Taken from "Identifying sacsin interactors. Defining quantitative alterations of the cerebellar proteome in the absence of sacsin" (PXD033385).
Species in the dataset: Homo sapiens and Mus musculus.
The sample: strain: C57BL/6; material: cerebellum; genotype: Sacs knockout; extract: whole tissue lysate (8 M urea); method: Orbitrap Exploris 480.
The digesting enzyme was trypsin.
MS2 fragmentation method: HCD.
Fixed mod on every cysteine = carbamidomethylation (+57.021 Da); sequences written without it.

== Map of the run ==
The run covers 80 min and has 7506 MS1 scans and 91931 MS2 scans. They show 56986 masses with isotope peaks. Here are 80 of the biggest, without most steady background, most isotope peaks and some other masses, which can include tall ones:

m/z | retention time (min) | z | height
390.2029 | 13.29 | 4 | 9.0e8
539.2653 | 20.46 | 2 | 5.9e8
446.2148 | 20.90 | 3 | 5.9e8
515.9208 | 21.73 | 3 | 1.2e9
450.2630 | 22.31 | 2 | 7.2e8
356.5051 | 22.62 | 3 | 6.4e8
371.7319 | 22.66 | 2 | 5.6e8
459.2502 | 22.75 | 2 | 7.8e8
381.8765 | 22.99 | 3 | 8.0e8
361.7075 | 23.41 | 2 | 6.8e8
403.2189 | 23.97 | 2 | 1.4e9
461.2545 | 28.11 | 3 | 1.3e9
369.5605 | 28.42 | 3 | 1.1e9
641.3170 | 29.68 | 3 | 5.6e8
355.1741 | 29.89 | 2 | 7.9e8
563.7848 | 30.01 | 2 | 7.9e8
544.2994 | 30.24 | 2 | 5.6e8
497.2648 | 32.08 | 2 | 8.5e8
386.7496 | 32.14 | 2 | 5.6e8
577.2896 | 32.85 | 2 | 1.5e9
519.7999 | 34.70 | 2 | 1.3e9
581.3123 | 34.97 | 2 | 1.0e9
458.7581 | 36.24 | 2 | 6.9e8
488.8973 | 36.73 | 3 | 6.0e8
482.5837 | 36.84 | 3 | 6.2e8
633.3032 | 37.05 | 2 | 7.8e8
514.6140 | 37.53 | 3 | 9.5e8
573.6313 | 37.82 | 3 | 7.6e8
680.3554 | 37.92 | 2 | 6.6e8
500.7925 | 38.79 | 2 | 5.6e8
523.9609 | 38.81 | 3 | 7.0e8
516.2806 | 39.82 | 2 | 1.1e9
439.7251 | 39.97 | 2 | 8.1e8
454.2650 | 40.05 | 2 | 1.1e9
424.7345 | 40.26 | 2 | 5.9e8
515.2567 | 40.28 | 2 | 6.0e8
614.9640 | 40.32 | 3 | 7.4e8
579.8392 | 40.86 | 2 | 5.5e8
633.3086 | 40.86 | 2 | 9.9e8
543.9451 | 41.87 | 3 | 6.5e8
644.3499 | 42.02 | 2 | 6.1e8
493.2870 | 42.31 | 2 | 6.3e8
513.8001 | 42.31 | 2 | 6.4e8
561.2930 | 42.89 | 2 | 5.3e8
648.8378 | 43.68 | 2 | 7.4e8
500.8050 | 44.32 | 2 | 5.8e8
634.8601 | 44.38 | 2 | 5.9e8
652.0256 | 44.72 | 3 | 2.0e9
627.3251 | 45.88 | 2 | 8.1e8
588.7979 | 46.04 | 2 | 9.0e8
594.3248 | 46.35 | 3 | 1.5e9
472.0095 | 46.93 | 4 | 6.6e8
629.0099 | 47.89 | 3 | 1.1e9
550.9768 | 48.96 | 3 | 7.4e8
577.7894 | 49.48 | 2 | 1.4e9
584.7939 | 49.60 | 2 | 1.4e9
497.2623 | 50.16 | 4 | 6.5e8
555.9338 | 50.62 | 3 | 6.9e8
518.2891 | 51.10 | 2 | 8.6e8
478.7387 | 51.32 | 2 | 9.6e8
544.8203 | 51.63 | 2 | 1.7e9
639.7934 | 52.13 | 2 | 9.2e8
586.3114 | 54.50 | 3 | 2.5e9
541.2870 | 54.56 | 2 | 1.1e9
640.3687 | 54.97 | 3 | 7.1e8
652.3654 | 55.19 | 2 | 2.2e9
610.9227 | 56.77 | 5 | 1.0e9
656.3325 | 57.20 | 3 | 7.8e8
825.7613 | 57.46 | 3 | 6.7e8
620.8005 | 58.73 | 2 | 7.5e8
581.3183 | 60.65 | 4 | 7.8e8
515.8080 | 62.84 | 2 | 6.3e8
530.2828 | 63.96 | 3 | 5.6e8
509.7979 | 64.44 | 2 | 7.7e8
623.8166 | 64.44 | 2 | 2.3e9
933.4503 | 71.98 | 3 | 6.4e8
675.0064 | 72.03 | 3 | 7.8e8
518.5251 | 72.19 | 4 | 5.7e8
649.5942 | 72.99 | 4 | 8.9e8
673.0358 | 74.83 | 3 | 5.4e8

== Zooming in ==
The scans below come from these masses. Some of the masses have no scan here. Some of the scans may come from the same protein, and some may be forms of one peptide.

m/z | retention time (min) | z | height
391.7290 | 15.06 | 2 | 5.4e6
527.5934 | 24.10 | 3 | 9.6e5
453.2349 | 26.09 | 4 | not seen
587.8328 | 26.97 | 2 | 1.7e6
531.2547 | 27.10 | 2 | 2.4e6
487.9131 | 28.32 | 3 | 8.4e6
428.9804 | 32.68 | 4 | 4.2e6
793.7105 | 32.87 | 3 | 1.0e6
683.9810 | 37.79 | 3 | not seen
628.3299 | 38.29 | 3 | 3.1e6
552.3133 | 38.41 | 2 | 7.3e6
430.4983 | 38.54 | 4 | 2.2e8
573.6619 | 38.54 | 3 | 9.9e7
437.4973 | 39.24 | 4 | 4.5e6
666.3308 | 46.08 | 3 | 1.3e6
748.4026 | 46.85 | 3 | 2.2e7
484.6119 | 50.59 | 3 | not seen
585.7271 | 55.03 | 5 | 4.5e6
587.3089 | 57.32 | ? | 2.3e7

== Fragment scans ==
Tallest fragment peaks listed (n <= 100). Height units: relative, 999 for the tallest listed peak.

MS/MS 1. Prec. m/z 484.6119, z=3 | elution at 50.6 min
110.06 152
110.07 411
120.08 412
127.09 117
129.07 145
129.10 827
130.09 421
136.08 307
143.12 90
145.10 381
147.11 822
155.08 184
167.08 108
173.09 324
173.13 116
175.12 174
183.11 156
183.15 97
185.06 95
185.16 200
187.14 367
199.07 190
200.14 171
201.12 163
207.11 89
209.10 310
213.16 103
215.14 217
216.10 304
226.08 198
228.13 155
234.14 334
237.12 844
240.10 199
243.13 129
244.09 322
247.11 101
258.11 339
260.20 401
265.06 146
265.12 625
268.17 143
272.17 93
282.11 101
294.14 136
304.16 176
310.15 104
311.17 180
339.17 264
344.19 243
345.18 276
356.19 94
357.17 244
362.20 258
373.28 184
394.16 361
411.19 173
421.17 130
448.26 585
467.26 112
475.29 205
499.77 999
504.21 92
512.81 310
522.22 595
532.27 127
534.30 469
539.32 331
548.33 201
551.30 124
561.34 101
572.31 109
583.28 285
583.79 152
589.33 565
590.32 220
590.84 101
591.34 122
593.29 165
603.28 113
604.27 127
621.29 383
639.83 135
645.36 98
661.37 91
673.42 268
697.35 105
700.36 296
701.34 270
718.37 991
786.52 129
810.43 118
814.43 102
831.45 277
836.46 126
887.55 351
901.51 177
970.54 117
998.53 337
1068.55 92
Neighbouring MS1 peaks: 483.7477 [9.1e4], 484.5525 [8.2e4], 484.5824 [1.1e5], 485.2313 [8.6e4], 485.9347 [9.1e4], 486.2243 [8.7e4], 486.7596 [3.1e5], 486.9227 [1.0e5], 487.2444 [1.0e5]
Annotated peaks: 147.11 is y1; 260.20 is y2; 373.28 is y3; 187.14 is y3 2+; 673.42 is y6; 786.52 is y7; 887.55 is y8; 512.81 is y9 2+; 548.33 is y10 2+; 244.09 is b2; 357.17 is b3; 129.10 is y1-H2O; 130.09 is y1-NH3; 539.32 is y10-H2O 2+; 226.08 is b2-H2O; 339.17 is b3-H2O; 411.19 is b4-NH3; 216.10 is a2; 310.15 is internal AHT; 110.07 is imm(H)
Possible sequences:
- NELAHTLSNVILK: secure, 99%
Source protein: A-kinase anchor protein SPHKAP (Sphkap, Q6NSW3)

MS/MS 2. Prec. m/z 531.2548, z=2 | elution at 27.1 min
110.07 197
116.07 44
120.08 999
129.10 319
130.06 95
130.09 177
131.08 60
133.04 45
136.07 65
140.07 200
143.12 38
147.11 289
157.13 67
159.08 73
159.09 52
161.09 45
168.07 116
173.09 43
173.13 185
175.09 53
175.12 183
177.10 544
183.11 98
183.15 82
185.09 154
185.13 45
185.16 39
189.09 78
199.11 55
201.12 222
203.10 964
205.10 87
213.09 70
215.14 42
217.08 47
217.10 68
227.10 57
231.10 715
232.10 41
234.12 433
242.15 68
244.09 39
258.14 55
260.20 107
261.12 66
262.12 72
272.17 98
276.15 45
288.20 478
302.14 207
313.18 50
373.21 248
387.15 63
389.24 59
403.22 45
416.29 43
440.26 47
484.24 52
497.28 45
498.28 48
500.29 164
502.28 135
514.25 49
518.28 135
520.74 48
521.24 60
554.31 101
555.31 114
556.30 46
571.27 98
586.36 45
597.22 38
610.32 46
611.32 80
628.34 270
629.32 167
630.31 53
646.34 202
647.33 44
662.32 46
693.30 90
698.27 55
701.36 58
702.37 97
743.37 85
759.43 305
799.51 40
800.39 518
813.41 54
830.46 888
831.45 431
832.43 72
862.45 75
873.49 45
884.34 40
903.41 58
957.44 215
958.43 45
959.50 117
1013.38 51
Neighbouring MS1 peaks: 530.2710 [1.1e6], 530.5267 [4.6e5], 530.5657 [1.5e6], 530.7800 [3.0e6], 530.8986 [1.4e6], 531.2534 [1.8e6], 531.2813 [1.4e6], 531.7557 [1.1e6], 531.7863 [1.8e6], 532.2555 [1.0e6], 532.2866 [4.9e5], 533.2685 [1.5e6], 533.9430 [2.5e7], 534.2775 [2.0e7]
Annotated peaks: 175.12 is y1; 288.20 is y2; 628.34 is y5; 743.37 is y6; 800.39 is y7; 262.12 is b2; 611.32 is y5-NH3; 234.12 is a2; 120.08 is imm(F)
Possible sequences:
- NFGDQPDIR: secure, 98%
Source protein: Splicing factor 3B subunit 3 (Sf3b3, Q921M3)

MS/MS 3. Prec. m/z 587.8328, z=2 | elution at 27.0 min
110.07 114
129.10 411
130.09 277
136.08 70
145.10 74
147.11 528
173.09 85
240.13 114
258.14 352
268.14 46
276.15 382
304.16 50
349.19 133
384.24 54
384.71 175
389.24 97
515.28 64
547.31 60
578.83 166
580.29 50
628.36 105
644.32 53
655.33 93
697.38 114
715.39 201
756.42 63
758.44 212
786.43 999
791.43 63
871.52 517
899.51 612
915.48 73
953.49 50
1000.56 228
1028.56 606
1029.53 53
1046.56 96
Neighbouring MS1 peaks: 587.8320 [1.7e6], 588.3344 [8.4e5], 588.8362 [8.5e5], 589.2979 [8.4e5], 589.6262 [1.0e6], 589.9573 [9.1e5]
Annotated peaks: 147.11 is y1; 276.15 is y2; 389.24 is y3; 547.31 is y5; 791.43 is y7; 384.24 is b4; 515.28 is b5; 258.14 is b5 2+; 628.36 is b6; 715.39 is b7; 786.43 is b8; 899.51 is b9; 1028.56 is b10; 129.10 is y1-H2O; 130.09 is y1-NH3; 268.14 is b3-NH3; 697.38 is b7-H2O; 349.19 is b7-H2O 2+; 384.71 is b8-H2O 2+; 871.52 is a9; 1000.56 is a10; 578.83 is p-H2O 2+
Possible sequences:
- GRAVMISAIEK: secure, 99%
Source protein: Splicing factor 3B subunit 3 (Sf3b3, Q921M3)

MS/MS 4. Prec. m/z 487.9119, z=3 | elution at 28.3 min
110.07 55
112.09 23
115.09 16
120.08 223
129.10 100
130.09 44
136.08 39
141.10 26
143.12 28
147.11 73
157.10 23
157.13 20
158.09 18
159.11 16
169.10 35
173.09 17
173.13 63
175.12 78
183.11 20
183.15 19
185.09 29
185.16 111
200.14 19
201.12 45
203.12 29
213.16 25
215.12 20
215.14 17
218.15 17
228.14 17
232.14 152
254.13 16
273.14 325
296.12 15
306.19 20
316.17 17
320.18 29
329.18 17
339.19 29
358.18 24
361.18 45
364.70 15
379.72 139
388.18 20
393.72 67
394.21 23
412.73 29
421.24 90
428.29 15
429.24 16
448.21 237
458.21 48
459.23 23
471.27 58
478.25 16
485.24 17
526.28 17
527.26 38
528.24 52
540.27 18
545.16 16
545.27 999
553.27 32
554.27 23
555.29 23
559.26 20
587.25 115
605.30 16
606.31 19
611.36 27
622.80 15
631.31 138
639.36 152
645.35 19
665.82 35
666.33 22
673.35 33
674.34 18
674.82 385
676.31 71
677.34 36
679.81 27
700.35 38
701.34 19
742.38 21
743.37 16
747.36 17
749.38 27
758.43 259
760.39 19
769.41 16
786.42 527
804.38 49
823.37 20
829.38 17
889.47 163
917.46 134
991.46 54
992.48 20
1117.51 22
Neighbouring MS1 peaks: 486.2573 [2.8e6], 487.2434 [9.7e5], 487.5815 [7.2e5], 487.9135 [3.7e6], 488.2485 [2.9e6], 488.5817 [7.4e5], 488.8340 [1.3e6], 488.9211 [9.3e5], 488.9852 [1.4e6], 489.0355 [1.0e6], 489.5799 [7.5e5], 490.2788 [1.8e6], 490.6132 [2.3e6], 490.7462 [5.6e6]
Annotated peaks: 175.12 is y1; 232.14 is y2; 361.18 is y3; 448.21 is y4; 545.27 is y5; 273.14 is y5 2+; 676.31 is y6; 823.37 is y7; 991.46 is y9; 631.31 is y11 2+; 674.82 is y12 2+; 201.12 is b2; 471.27 is b4; 639.36 is b6; 320.18 is b6 2+; 786.42 is b7; 393.72 is b7 2+; 917.46 is b8; 158.09 is y1-NH3; 215.12 is y2-NH3; 527.26 is y5-H2O; 528.24 is y5-NH3; 622.80 is y11-NH3 2+; 665.82 is y12-H2O 2+; 183.11 is b2-H2O; 769.41 is b7-NH3; 173.13 is a2; 611.36 is a6; 758.43 is a7; 889.47 is a8; 141.10 is internal PA-CO; 157.10 is internal PS-CO; 169.10 is internal PA; 185.09 is internal PS; 316.17 is internal PAF; 358.18 is internal SNR; 112.09 is imm(R-NH3); 120.08 is imm(F)
Possible sequences:
- LSNRPAFMPSEGR: secure, 99%
Source protein: Alpha-actinin-4 (Actn4, P57780) (or a close relative)

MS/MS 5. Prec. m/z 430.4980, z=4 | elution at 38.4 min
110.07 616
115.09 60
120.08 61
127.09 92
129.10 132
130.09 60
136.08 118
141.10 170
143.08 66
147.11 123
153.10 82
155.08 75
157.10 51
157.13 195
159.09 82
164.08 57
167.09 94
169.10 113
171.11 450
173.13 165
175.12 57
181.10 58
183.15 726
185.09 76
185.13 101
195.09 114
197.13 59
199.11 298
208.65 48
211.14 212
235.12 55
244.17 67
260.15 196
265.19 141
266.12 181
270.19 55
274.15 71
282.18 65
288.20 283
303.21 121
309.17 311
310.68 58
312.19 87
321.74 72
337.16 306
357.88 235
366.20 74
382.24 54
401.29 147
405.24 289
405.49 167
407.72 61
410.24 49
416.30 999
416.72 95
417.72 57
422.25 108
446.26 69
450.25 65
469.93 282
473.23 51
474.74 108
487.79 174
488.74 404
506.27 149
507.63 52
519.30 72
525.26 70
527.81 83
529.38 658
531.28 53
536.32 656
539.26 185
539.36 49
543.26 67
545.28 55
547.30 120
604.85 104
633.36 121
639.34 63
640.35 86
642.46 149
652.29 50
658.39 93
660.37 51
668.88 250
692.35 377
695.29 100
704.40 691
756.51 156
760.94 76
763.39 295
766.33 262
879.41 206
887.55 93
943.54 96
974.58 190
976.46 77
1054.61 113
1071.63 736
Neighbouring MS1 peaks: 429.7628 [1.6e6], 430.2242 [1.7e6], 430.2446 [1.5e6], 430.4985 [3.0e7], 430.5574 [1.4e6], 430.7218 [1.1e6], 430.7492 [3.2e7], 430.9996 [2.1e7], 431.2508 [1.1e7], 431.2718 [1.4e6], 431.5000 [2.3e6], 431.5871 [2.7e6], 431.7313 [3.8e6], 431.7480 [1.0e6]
Annotated peaks: 147.11 is y1; 303.21 is y2; 416.30 is y3; 208.65 is y3 2+; 529.38 is y4; 265.19 is y4 2+; 642.46 is y5; 321.74 is y5 2+; 756.51 is y6; 887.55 is y7; 974.58 is y8; 487.79 is y8 2+; 1071.63 is y9; 536.32 is y9 2+; 357.88 is y9 3+; 604.85 is y10 2+; 633.36 is y11 2+; 668.88 is y12 2+; 446.26 is y12 3+; 704.40 is y13 2+; 469.93 is y13 3+; 760.94 is y14 2+; 507.63 is y14 3+; 405.24 is y15 4+; 199.11 is b2; 312.19 is b3; 416.72 is b9 2+; 539.26 is b11 2+; 129.10 is y1-H2O; 130.09 is y1-NH3; 1054.61 is y9-NH3; 527.81 is y9-NH3 2+; 660.37 is y12-NH3 2+; 181.10 is b2-H2O; 407.72 is b9-H2O 2+; 473.23 is b10-H2O 2+; 171.11 is a2; 115.09 is internal AA-CO; 143.08 is internal AA; 157.10 is internal PS-CO; 157.13 is internal IA-CO; 167.09 is internal GH-CO; 183.15 is internal PI-CO; 185.09 is internal PS; 185.13 is internal IA; 195.09 is internal GH; 211.14 is internal PI; 235.12 is internal HP; 266.12 is internal AGH; 270.19 is internal LR; 282.18 is internal PIA; 337.16 is internal AAGH; 410.24 is internal PIAAG; 543.26 is internal PSMNL; 547.30 is internal PIAAGH; 110.07 is imm(H); 405.49 is y15 4+ iso1
Possible sequences:
- TPIAAGHPSMNLLLRK: secure, 99%
Source protein: Isocitrate dehydrogenase [NAD] subunit alpha, mitochondrial (Idh3a, Q9D6R2)

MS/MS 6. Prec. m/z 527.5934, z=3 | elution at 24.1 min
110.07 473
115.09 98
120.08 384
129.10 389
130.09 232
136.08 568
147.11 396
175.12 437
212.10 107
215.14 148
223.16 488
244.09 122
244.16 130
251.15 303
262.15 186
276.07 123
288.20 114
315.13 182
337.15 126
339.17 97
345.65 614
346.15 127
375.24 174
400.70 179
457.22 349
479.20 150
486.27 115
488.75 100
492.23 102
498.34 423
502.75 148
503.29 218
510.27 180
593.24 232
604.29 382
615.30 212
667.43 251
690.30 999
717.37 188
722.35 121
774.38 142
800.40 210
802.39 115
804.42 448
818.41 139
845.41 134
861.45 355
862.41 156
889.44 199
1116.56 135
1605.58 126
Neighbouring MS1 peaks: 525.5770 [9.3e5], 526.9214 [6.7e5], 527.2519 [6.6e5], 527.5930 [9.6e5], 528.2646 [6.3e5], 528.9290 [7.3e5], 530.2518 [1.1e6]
Annotated peaks: 175.12 is y1; 479.20 is y4; 593.24 is y5; 690.30 is y6; 345.65 is y6 2+; 457.22 is b4; 604.29 is b5; 717.37 is b6; 818.41 is b7; 889.44 is b8; 800.40 is b7-H2O; 400.70 is b7-H2O 2+; 861.45 is a8; 120.08 is imm(F)
Possible sequences:
- RGNEFLTAPNGSCR with an M+2 precursor: probable, 90%
Source protein: A-kinase anchor protein SPHKAP (Sphkap, Q6NSW3)

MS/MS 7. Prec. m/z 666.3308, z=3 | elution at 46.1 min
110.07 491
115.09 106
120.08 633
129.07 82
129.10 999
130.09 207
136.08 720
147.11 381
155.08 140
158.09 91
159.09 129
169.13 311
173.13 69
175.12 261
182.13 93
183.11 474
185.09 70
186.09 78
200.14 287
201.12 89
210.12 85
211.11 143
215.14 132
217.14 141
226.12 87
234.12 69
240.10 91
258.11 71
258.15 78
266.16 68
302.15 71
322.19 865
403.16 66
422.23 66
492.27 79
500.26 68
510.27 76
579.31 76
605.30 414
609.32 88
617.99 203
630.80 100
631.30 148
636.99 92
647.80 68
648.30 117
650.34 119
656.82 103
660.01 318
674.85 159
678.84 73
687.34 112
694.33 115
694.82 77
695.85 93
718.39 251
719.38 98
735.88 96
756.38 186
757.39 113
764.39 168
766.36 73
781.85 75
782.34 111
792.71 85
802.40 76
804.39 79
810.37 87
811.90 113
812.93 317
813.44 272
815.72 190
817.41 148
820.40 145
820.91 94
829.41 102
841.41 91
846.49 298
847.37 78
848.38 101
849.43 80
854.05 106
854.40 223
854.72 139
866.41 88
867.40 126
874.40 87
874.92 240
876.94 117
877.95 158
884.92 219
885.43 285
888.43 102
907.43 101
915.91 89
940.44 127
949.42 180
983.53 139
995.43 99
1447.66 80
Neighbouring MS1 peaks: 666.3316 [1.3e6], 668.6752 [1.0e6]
Annotated peaks: 175.12 is y1; 322.19 is y2; 605.30 is y5; 718.39 is y6; 846.49 is y7; 983.53 is y8; 492.27 is y8 2+; 609.32 is y10 2+; 674.85 is y11 2+; 756.38 is y12 2+; 820.40 is y13 2+; 884.92 is y14 2+; 648.30 is b5; 158.09 is y1-NH3; 811.90 is y13-NH3 2+; 210.12 is b2-H2O; 211.11 is b2-NH3; 848.38 is b7-H2O; 995.43 is b8-H2O; 630.80 is b10-H2O 2+; 631.30 is b10-NH3 2+; 687.34 is b11-H2O 2+; 200.14 is a2; 500.26 is internal SFHK; 110.07 is imm(H); 120.08 is imm(F); 136.08 is imm(Y); 885.43 is y14 2+ iso1
Possible sequences:
- QVEQYMSFHKLPADFR with an M+1 precursor: secure, 99%
Source protein: Potassium/sodium hyperpolarization-activated cyclic nucleotide-gated channel 2 (Hcn2, O88703)

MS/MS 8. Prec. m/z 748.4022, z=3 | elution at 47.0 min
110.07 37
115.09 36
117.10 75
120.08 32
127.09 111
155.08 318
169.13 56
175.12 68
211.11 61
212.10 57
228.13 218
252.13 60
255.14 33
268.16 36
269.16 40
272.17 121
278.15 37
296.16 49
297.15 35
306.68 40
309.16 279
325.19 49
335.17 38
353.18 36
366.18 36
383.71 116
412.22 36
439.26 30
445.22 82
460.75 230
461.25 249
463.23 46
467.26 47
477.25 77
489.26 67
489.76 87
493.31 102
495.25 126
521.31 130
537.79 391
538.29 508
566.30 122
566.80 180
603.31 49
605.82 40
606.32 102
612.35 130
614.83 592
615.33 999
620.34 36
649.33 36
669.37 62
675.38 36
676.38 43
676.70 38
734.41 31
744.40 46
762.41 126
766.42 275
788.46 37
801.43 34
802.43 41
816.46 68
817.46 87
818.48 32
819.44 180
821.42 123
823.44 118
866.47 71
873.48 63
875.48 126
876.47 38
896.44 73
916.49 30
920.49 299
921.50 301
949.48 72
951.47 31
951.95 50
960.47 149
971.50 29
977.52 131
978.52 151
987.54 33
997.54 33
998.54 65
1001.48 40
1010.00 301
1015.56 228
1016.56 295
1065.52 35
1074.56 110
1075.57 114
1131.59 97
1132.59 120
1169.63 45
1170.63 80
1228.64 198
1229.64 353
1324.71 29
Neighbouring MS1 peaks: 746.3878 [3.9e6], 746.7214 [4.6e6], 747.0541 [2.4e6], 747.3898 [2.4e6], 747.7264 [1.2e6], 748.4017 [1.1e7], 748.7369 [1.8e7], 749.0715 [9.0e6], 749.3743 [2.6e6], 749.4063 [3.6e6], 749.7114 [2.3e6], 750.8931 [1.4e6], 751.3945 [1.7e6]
Annotated peaks: 175.12 is y1; 272.17 is y2; 612.35 is y6; 306.68 is y6 2+; 669.37 is y7; 766.42 is y8; 383.71 is y8 2+; 823.44 is y9; 412.22 is y9 2+; 920.49 is y10; 460.75 is y10 2+; 977.52 is y11; 489.26 is y11 2+; 1074.56 is y12; 537.79 is y12 2+; 1131.59 is y13; 566.30 is y13 2+; 1228.64 is y14; 614.83 is y14 2+; 297.15 is b4; 495.25 is b6; 649.33 is b8; 762.41 is b9; 819.44 is b10; 916.49 is b11; 1015.56 is b12; 1169.63 is b14; 255.14 is y2-NH3; 605.82 is y14-H2O 2+; 866.47 is y20-NH3 2+; 477.25 is b6-H2O; 744.40 is b9-H2O; 801.43 is b10-H2O; 997.54 is b12-H2O; 115.09 is a2; 269.16 is a4; 467.26 is a6; 212.10 is internal GPG; 228.13 is internal GLG; 252.13 is internal GPP; 268.16 is internal PGL; 278.15 is internal PPT-H2O; 296.16 is internal PPT; 309.16 is internal PGPG; 325.19 is internal PGLG; 353.18 is internal GPPT; 463.23 is internal PGPGPG; 521.31 is internal PGLGPV; 461.25 is y10 2+ iso1; 538.29 is y12 2+ iso1; 921.50 is y10 iso1; 978.52 is y11 iso1; 1075.57 is y12 iso1; 1132.59 is y13 iso1
Possible sequences:
- AAGPPTPGLGPVPGPGPGPGPGSVPR: secure, 99%
Source protein: Protein bassoon (Bsn, O88737)

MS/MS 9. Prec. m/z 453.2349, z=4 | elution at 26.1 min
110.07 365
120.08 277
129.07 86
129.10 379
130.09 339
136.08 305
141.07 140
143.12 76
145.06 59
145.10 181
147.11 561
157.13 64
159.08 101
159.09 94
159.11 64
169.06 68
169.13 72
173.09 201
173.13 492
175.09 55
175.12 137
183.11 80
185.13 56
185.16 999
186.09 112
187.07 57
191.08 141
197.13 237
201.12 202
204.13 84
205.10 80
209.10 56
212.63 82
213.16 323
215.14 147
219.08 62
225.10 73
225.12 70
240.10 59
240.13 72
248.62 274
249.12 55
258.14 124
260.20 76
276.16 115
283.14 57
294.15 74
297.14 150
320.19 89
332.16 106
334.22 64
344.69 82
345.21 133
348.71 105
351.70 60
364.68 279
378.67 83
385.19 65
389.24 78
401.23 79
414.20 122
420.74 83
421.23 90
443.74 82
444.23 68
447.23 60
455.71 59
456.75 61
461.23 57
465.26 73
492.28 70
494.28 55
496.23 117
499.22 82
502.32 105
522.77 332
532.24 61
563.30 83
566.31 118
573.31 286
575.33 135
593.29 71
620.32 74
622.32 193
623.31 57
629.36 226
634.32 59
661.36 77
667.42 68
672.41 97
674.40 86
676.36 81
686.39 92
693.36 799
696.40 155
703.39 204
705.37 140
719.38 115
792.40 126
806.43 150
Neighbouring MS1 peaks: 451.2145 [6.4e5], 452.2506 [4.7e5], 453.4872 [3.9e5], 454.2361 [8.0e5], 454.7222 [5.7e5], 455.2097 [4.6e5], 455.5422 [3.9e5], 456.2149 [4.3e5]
Annotated peaks: 147.11 is y1; 276.16 is y2; 389.24 is y3; 502.32 is y4; 320.19 is y5 2+; 696.40 is y6; 348.71 is y6 2+; 492.28 is y9 2+; 225.10 is b2; 496.23 is b4; 248.62 is b4 2+; 297.14 is b5 2+; 378.67 is b6 2+; 414.20 is b7 2+; 129.10 is y1-H2O; 130.09 is y1-NH3; 258.14 is y2-H2O; 240.10 is b4-NH3 2+; 455.71 is b8-H2O 2+; 499.22 is b9-H2O 2+; 332.16 is internal PYA; 110.07 is imm(H); 136.08 is imm(Y)
Possible sequences:
- SHRDPYATSVGHLIEK: secure, 99%
Source protein: TOM1-like protein 1 (Tom1l1, Q923U0)

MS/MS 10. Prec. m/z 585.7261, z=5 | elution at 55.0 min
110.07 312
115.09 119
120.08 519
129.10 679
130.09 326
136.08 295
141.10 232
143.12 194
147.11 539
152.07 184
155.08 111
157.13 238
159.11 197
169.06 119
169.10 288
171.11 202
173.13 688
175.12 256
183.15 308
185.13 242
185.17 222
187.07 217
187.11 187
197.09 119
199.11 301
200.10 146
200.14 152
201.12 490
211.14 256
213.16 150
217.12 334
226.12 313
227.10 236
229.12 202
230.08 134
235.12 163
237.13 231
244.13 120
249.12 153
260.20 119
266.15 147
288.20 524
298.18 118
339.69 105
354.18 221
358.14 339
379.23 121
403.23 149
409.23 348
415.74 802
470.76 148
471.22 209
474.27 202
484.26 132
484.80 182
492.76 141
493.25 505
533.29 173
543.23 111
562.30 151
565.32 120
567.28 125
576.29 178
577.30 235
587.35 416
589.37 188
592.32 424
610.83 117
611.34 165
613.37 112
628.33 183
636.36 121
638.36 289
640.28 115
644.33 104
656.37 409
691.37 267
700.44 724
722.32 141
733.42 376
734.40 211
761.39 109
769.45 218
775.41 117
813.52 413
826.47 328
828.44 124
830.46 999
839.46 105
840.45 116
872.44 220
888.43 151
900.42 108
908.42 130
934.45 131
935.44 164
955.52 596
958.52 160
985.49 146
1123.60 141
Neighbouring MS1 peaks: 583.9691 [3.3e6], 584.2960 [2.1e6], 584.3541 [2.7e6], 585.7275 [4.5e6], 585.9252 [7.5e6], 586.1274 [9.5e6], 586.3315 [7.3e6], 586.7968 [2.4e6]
Annotated peaks: 175.12 is y1; 409.23 is y3; 565.32 is y5; 636.36 is y6; 733.42 is y7; 830.46 is y8; 415.74 is y8 2+; 958.52 is y9; 592.32 is y11 2+; 691.37 is y13 2+; 656.37 is b6; 769.45 is b7; 826.47 is b8; 955.52 is b9; 1123.60 is b11; 562.30 is b11 2+; 610.83 is b12 2+; 638.36 is b6-H2O; 226.12 is internal PAG; 266.15 is internal PAP; 354.18 is internal PQQ; 379.23 is internal PAPL; 589.37 is internal PAPLPL; 110.07 is imm(H)
Possible sequences:
- RLLEGSLGEPAPLPLPTPQQPPAGVPHR: secure, 99%
Source protein: Protein bassoon (Bsn, O88737)

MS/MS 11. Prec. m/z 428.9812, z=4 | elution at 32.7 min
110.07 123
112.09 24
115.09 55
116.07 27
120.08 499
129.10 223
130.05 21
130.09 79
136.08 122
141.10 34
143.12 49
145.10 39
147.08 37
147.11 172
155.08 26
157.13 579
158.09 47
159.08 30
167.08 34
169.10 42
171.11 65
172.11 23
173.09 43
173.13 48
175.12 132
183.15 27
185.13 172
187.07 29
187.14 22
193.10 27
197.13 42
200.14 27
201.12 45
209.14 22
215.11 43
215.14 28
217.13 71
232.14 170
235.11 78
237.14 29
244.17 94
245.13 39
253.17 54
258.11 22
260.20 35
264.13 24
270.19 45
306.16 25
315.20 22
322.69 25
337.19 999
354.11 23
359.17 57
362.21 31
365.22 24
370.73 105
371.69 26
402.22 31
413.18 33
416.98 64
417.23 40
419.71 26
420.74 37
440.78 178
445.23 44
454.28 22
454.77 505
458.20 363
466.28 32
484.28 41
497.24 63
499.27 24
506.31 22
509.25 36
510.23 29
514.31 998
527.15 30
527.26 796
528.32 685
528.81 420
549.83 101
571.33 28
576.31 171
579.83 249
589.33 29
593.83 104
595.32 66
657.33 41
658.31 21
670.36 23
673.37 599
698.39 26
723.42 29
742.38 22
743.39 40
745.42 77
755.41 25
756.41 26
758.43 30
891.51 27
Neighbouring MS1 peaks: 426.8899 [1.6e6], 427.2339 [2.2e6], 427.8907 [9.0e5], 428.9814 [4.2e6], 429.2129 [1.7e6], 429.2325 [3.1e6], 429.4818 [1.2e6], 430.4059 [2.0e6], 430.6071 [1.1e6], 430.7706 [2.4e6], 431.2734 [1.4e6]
Annotated peaks: 175.12 is y1; 232.14 is y2; 527.26 is y5; 264.13 is y5 2+; 270.19 is b2; 370.73 is b6 2+; 454.77 is b8 2+; 593.83 is b10 2+; 158.09 is y1-NH3; 215.11 is y2-NH3; 413.18 is y4-NH3; 509.25 is y5-H2O; 510.23 is y5-NH3; 253.17 is b2-NH3; 723.42 is b6-NH3; 891.51 is b8-NH3; 112.09 is imm(R-NH3); 120.08 is imm(F)
Possible sequences:
- LRLSNRPAFMPS[-18.0106]EGR: uncertain, 50%
- LRLSNRPAFMPSE[-18.0106]GR: outside chance, 35%
The doubt is over which residue is modified.
Source protein: Alpha-actinin-4 (Actn4, P57780) (or a close relative)

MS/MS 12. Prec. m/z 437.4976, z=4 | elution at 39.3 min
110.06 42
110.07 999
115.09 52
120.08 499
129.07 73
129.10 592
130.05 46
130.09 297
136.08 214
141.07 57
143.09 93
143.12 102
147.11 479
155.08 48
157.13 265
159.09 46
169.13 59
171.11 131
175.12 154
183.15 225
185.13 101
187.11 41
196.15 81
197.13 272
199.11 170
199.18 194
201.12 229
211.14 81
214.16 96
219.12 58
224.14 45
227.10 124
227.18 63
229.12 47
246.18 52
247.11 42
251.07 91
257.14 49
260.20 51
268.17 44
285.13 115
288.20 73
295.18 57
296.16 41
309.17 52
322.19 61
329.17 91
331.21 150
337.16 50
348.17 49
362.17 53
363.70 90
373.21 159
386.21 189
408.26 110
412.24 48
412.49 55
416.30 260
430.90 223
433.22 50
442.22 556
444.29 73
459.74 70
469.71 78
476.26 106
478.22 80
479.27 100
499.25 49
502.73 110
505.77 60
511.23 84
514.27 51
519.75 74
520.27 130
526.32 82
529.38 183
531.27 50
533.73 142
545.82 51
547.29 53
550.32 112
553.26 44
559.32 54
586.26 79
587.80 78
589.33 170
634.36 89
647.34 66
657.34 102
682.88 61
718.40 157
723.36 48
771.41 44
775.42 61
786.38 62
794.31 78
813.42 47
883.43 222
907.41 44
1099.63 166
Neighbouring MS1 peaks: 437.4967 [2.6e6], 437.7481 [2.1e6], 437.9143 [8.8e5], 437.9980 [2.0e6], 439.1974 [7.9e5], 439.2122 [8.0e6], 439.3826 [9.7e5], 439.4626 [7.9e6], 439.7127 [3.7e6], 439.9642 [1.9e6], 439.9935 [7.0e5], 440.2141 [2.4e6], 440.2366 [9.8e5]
Relative to scan 5, this peptide measures about 28.00 Da heavier. Recurring here: that scan's b2, y1, y3 and y4. Moved by the same mass, divided by the ion's charge: scan 5's b11 2+ to 553.26, y9 to 1099.63, y9 2+ to 550.32, y12 2+ to 682.88, y13 2+ to 718.40.
Annotated peaks: 147.11 is y1; 416.30 is y3; 529.38 is y4; 1099.63 is y9; 550.32 is y9 2+; 682.88 is y12 2+; 718.40 is y13 2+; 479.27 is y13 3+; 412.24 is y15 4+; 199.11 is b2; 373.21 is b8 2+; 553.26 is b11 2+; 129.10 is y1-H2O; 130.09 is y1-NH3; 657.34 is b13-H2O 2+; 171.11 is a2; 337.16 is internal AAGH; 110.07 is imm(H); 412.49 is y15 4+ iso1
Possible sequences:
- TPIAAGHPS[+27.9949]MNLLLRK: favoured, 80%
- something unlisted: outside chance, 20%
Source protein: Isocitrate dehydrogenase [NAD] subunit alpha, mitochondrial (Idh3a, Q9D6R2), if the peptide is right

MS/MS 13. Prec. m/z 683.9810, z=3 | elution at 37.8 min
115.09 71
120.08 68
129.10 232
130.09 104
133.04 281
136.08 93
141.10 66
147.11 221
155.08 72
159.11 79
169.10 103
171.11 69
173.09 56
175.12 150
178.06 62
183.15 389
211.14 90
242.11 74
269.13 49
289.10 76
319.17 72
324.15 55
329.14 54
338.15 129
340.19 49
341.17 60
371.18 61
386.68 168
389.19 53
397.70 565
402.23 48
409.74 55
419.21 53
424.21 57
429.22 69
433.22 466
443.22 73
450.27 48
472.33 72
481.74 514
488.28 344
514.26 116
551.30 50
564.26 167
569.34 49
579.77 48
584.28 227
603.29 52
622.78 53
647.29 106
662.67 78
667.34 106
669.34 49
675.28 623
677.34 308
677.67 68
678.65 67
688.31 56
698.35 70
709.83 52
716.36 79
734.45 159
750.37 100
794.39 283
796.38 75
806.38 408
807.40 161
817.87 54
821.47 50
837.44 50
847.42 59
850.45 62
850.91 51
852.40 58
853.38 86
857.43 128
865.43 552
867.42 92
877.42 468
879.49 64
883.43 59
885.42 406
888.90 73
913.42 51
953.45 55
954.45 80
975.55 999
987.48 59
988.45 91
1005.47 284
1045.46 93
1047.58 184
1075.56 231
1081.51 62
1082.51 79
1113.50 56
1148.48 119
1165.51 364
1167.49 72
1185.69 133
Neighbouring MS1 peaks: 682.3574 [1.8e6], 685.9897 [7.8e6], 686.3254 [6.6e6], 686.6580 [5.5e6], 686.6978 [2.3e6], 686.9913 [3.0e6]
Annotated peaks: 175.12 is y1; 319.17 is y3; 564.26 is y5; 677.34 is y6; 806.38 is y7; 877.42 is y8; 1005.47 is y9; 1165.51 is y10; 675.28 is b6; 338.15 is b6 2+; 386.68 is b7 2+; 885.42 is b8; 443.22 is b8 2+; 1045.46 is b9; 622.78 is b11 2+; 987.48 is y9-H2O; 988.45 is y9-NH3; 1148.48 is y10-NH3; 269.13 is b2-NH3; 329.14 is b6-H2O 2+; 867.42 is b8-H2O; 857.43 is a8; 371.18 is internal CPL; 133.04 is imm(C(cam))
Possible sequences:
- ERASACPLCQAELNMGSR: secure, 98%
Source protein: Protein bassoon (Bsn, O88737)

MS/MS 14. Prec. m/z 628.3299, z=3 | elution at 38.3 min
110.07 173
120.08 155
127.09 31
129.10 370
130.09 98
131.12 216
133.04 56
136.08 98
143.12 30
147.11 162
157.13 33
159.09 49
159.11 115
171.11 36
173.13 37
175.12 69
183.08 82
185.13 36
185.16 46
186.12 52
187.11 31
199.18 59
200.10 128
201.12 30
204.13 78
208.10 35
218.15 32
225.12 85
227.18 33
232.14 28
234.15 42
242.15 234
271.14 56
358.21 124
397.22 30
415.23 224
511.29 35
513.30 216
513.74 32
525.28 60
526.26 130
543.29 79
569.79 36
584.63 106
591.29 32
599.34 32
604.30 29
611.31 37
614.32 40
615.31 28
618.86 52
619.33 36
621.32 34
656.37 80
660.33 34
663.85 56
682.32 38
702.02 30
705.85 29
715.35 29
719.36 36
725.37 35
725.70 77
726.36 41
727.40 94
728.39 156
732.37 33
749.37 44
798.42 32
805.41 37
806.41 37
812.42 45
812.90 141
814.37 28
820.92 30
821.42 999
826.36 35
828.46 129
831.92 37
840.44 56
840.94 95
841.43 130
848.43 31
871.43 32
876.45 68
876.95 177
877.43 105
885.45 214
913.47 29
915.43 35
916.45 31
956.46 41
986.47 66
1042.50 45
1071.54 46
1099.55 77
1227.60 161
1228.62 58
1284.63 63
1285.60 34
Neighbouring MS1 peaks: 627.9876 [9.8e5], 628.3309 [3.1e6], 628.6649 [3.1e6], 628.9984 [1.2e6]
Annotated peaks: 147.11 is y1; 204.13 is y2; 358.21 is y4; 415.23 is y5; 543.29 is y6; 656.37 is y7; 727.40 is y8; 828.46 is y9; 599.34 is y12 2+; 663.85 is y13 2+; 728.39 is y14 2+; 821.42 is y15 2+; 885.45 is y16 2+; 242.15 is b2; 956.46 is b7; 1227.60 is b10; 614.32 is b10 2+; 840.44 is b15 2+; 129.10 is y1-H2O; 130.09 is y1-NH3; 186.12 is y2-H2O; 187.11 is y2-NH3; 526.26 is y6-NH3; 719.36 is y14-H2O 2+; 812.42 is y15-H2O 2+; 812.90 is y15-NH3 2+; 876.45 is y16-H2O 2+; 876.95 is y16-NH3 2+; 225.12 is b2-NH3; 569.79 is b9-H2O 2+; 726.36 is b12-NH3 2+; 831.92 is b15-NH3 2+; 157.13 is internal AI-CO; 173.13 is internal VT-CO; 185.13 is internal AI; 201.12 is internal VT; 159.09 is imm(W); 840.94 is b15 2+ iso1; 841.43 is b15 2+ iso2
Possible sequences:
- IQWEERNVTAIQGPGGK: secure, 99%
Source protein: Isocitrate dehydrogenase [NAD] subunit alpha, mitochondrial (Idh3a, Q9D6R2)

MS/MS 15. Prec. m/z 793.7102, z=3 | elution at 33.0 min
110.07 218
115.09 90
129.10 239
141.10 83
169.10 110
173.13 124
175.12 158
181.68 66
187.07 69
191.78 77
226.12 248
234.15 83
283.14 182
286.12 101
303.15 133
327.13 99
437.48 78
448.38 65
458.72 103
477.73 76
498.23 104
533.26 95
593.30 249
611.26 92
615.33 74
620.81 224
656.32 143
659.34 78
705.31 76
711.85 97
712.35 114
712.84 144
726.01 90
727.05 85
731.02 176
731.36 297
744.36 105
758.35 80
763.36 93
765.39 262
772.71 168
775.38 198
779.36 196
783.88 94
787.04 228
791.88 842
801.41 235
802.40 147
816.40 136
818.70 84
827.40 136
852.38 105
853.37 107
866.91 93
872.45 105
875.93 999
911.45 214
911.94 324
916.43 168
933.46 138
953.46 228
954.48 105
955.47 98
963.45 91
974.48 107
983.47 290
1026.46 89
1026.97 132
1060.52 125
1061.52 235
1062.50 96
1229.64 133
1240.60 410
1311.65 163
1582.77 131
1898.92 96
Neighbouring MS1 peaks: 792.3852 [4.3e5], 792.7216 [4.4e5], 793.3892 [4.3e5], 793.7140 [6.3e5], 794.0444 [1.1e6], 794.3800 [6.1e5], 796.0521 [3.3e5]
Annotated peaks: 175.12 is y1; 593.30 is y5; 779.36 is y7; 916.43 is y8; 458.72 is y8 2+; 1240.60 is y11; 620.81 is y11 2+; 1311.65 is y12; 656.32 is y12 2+; 1582.77 is y15; 791.88 is y15 2+; 827.40 is y16 2+; 875.93 is y17 2+; 911.45 is y18 2+; 983.47 is y20 2+; 731.02 is y22 3+; 286.12 is b3; 705.31 is y6-NH3; 866.91 is y17-H2O 2+; 974.48 is y20-H2O 2+; 611.26 is b7-H2O; 141.10 is internal AP-CO; 169.10 is internal AP; 187.07 is internal GE; 226.12 is internal PQ; 283.14 is internal GPQ; 110.07 is imm(H); 731.36 is y22 3+ iso1
Possible sequences:
- MGPQGSAPAPSSAPLNHGEPSSFR: secure, 99%
Source protein: RNA polymerase II subunit A C-terminal domain phosphatase (Ctdp1, Q7TSG2)

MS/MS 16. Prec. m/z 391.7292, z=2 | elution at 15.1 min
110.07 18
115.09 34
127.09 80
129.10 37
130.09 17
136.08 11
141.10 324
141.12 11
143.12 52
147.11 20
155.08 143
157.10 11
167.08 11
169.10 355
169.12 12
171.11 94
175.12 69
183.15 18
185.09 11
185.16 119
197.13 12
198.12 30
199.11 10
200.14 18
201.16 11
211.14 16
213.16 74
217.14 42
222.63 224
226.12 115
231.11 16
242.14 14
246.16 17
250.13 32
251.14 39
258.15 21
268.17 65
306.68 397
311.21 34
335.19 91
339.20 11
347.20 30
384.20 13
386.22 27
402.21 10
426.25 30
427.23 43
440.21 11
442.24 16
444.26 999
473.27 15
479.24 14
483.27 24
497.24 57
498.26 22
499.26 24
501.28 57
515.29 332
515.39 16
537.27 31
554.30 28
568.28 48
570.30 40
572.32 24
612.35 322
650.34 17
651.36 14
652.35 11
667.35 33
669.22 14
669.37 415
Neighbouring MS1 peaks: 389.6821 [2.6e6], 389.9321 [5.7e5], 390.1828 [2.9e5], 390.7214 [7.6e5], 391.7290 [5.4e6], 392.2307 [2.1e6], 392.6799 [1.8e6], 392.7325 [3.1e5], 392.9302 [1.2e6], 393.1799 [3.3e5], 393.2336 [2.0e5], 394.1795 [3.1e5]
Annotated peaks: 175.12 is y1; 246.16 is y2; 347.20 is y3; 444.26 is y4; 222.63 is y4 2+; 515.29 is y5; 258.15 is y5 2+; 612.35 is y6; 306.68 is y6 2+; 669.37 is y7; 335.19 is y7 2+; 171.11 is b2; 268.17 is b3; 339.20 is b4; 426.25 is y4-H2O; 427.23 is y4-NH3; 651.36 is y7-H2O; 143.12 is a2; 311.21 is a4; 127.09 is internal GP-CO; 141.10 is internal PA-CO; 155.08 is internal GP; 169.10 is internal PA; 199.11 is internal PT; 226.12 is internal GPA
Possible sequences:
- LGPAPTAR: secure, 99%
Source protein: Potassium/sodium hyperpolarization-activated cyclic nucleotide-gated channel 2 (Hcn2, O88703)

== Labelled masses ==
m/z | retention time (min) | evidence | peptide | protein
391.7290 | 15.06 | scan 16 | LGPAPTAR | Hcn2
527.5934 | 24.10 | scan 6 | RGNEFLTAPNGSCR with an M+2 precursor | Sphkap
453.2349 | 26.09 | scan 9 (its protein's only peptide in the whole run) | SHRDPYATSVGHLIEK | Tom1l1 (rests on one peptide)
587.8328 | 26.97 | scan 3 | GRAVMISAIEK | Sf3b3
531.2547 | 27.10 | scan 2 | NFGDQPDIR | Sf3b3
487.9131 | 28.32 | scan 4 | LSNRPAFMPSEGR | Actn4 (or a close relative)
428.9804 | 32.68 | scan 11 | LRLSNRPAFMPS[-18.0106]EGR (site uncertain) | Actn4 (or a close relative)
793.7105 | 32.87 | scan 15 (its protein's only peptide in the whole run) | MGPQGSAPAPSSAPLNHGEPSSFR | Ctdp1 (rests on one peptide)
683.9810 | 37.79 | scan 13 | ERASACPLCQAELNMGSR | Bsn
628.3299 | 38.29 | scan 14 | IQWEERNVTAIQGPGGK | Idh3a
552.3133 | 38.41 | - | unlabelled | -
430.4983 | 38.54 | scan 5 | TPIAAGHPSMNLLLRK | Idh3a
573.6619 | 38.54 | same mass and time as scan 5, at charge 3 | TPIAAGHPSMNLLLRK | Idh3a
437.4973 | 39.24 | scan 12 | TPIAAGHPS[+27.9949]MNLLLRK (uncertain) | Idh3a, if the peptide is right
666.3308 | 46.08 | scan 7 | QVEQYMSFHKLPADFR with an M+1 precursor | Hcn2
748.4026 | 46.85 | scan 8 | AAGPPTPGLGPVPGPGPGPGPGSVPR | Bsn
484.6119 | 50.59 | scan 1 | NELAHTLSNVILK | Sphkap
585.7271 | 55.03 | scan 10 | RLLEGSLGEPAPLPLPTPQQPPAGVPHR | Bsn
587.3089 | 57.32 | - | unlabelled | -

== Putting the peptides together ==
- Scans 1 and 6: 2 peptides of A-kinase anchor protein SPHKAP (Sphkap, Q6NSW3). These scans cover residues 665-677 and 949-962 of its 1687 residues.
- Scans 2 and 3: 2 peptides of Splicing factor 3B subunit 3 (Sf3b3, Q921M3). These scans cover residues 127-137 and 260-268 of its 1217 residues.
- Scans 4 and 11: 2 peptides of Alpha-actinin-4 (Actn4, P57780). These scans cover residues 365-379 of its 912 residues. Each could also come from a close relative.
- Scans 5 and 14: 2 peptides of Isocitrate dehydrogenase [NAD] subunit alpha, mitochondrial (Idh3a, Q9D6R2). These scans cover residues 61-77 and 101-116 of its 366 residues. Scan 12 may belong here too.
- Scans 7 and 16: 2 peptides of Potassium/sodium hyperpolarization-activated cyclic nucleotide-gated channel 2 (Hcn2, O88703). These scans cover residues 455-470 and 822-829 of its 863 residues.
- Scans 8, 10 and 13: 3 peptides of Protein bassoon (Bsn, O88737). These scans cover residues 50-75, 459-476 and 518-545 of its 3942 residues.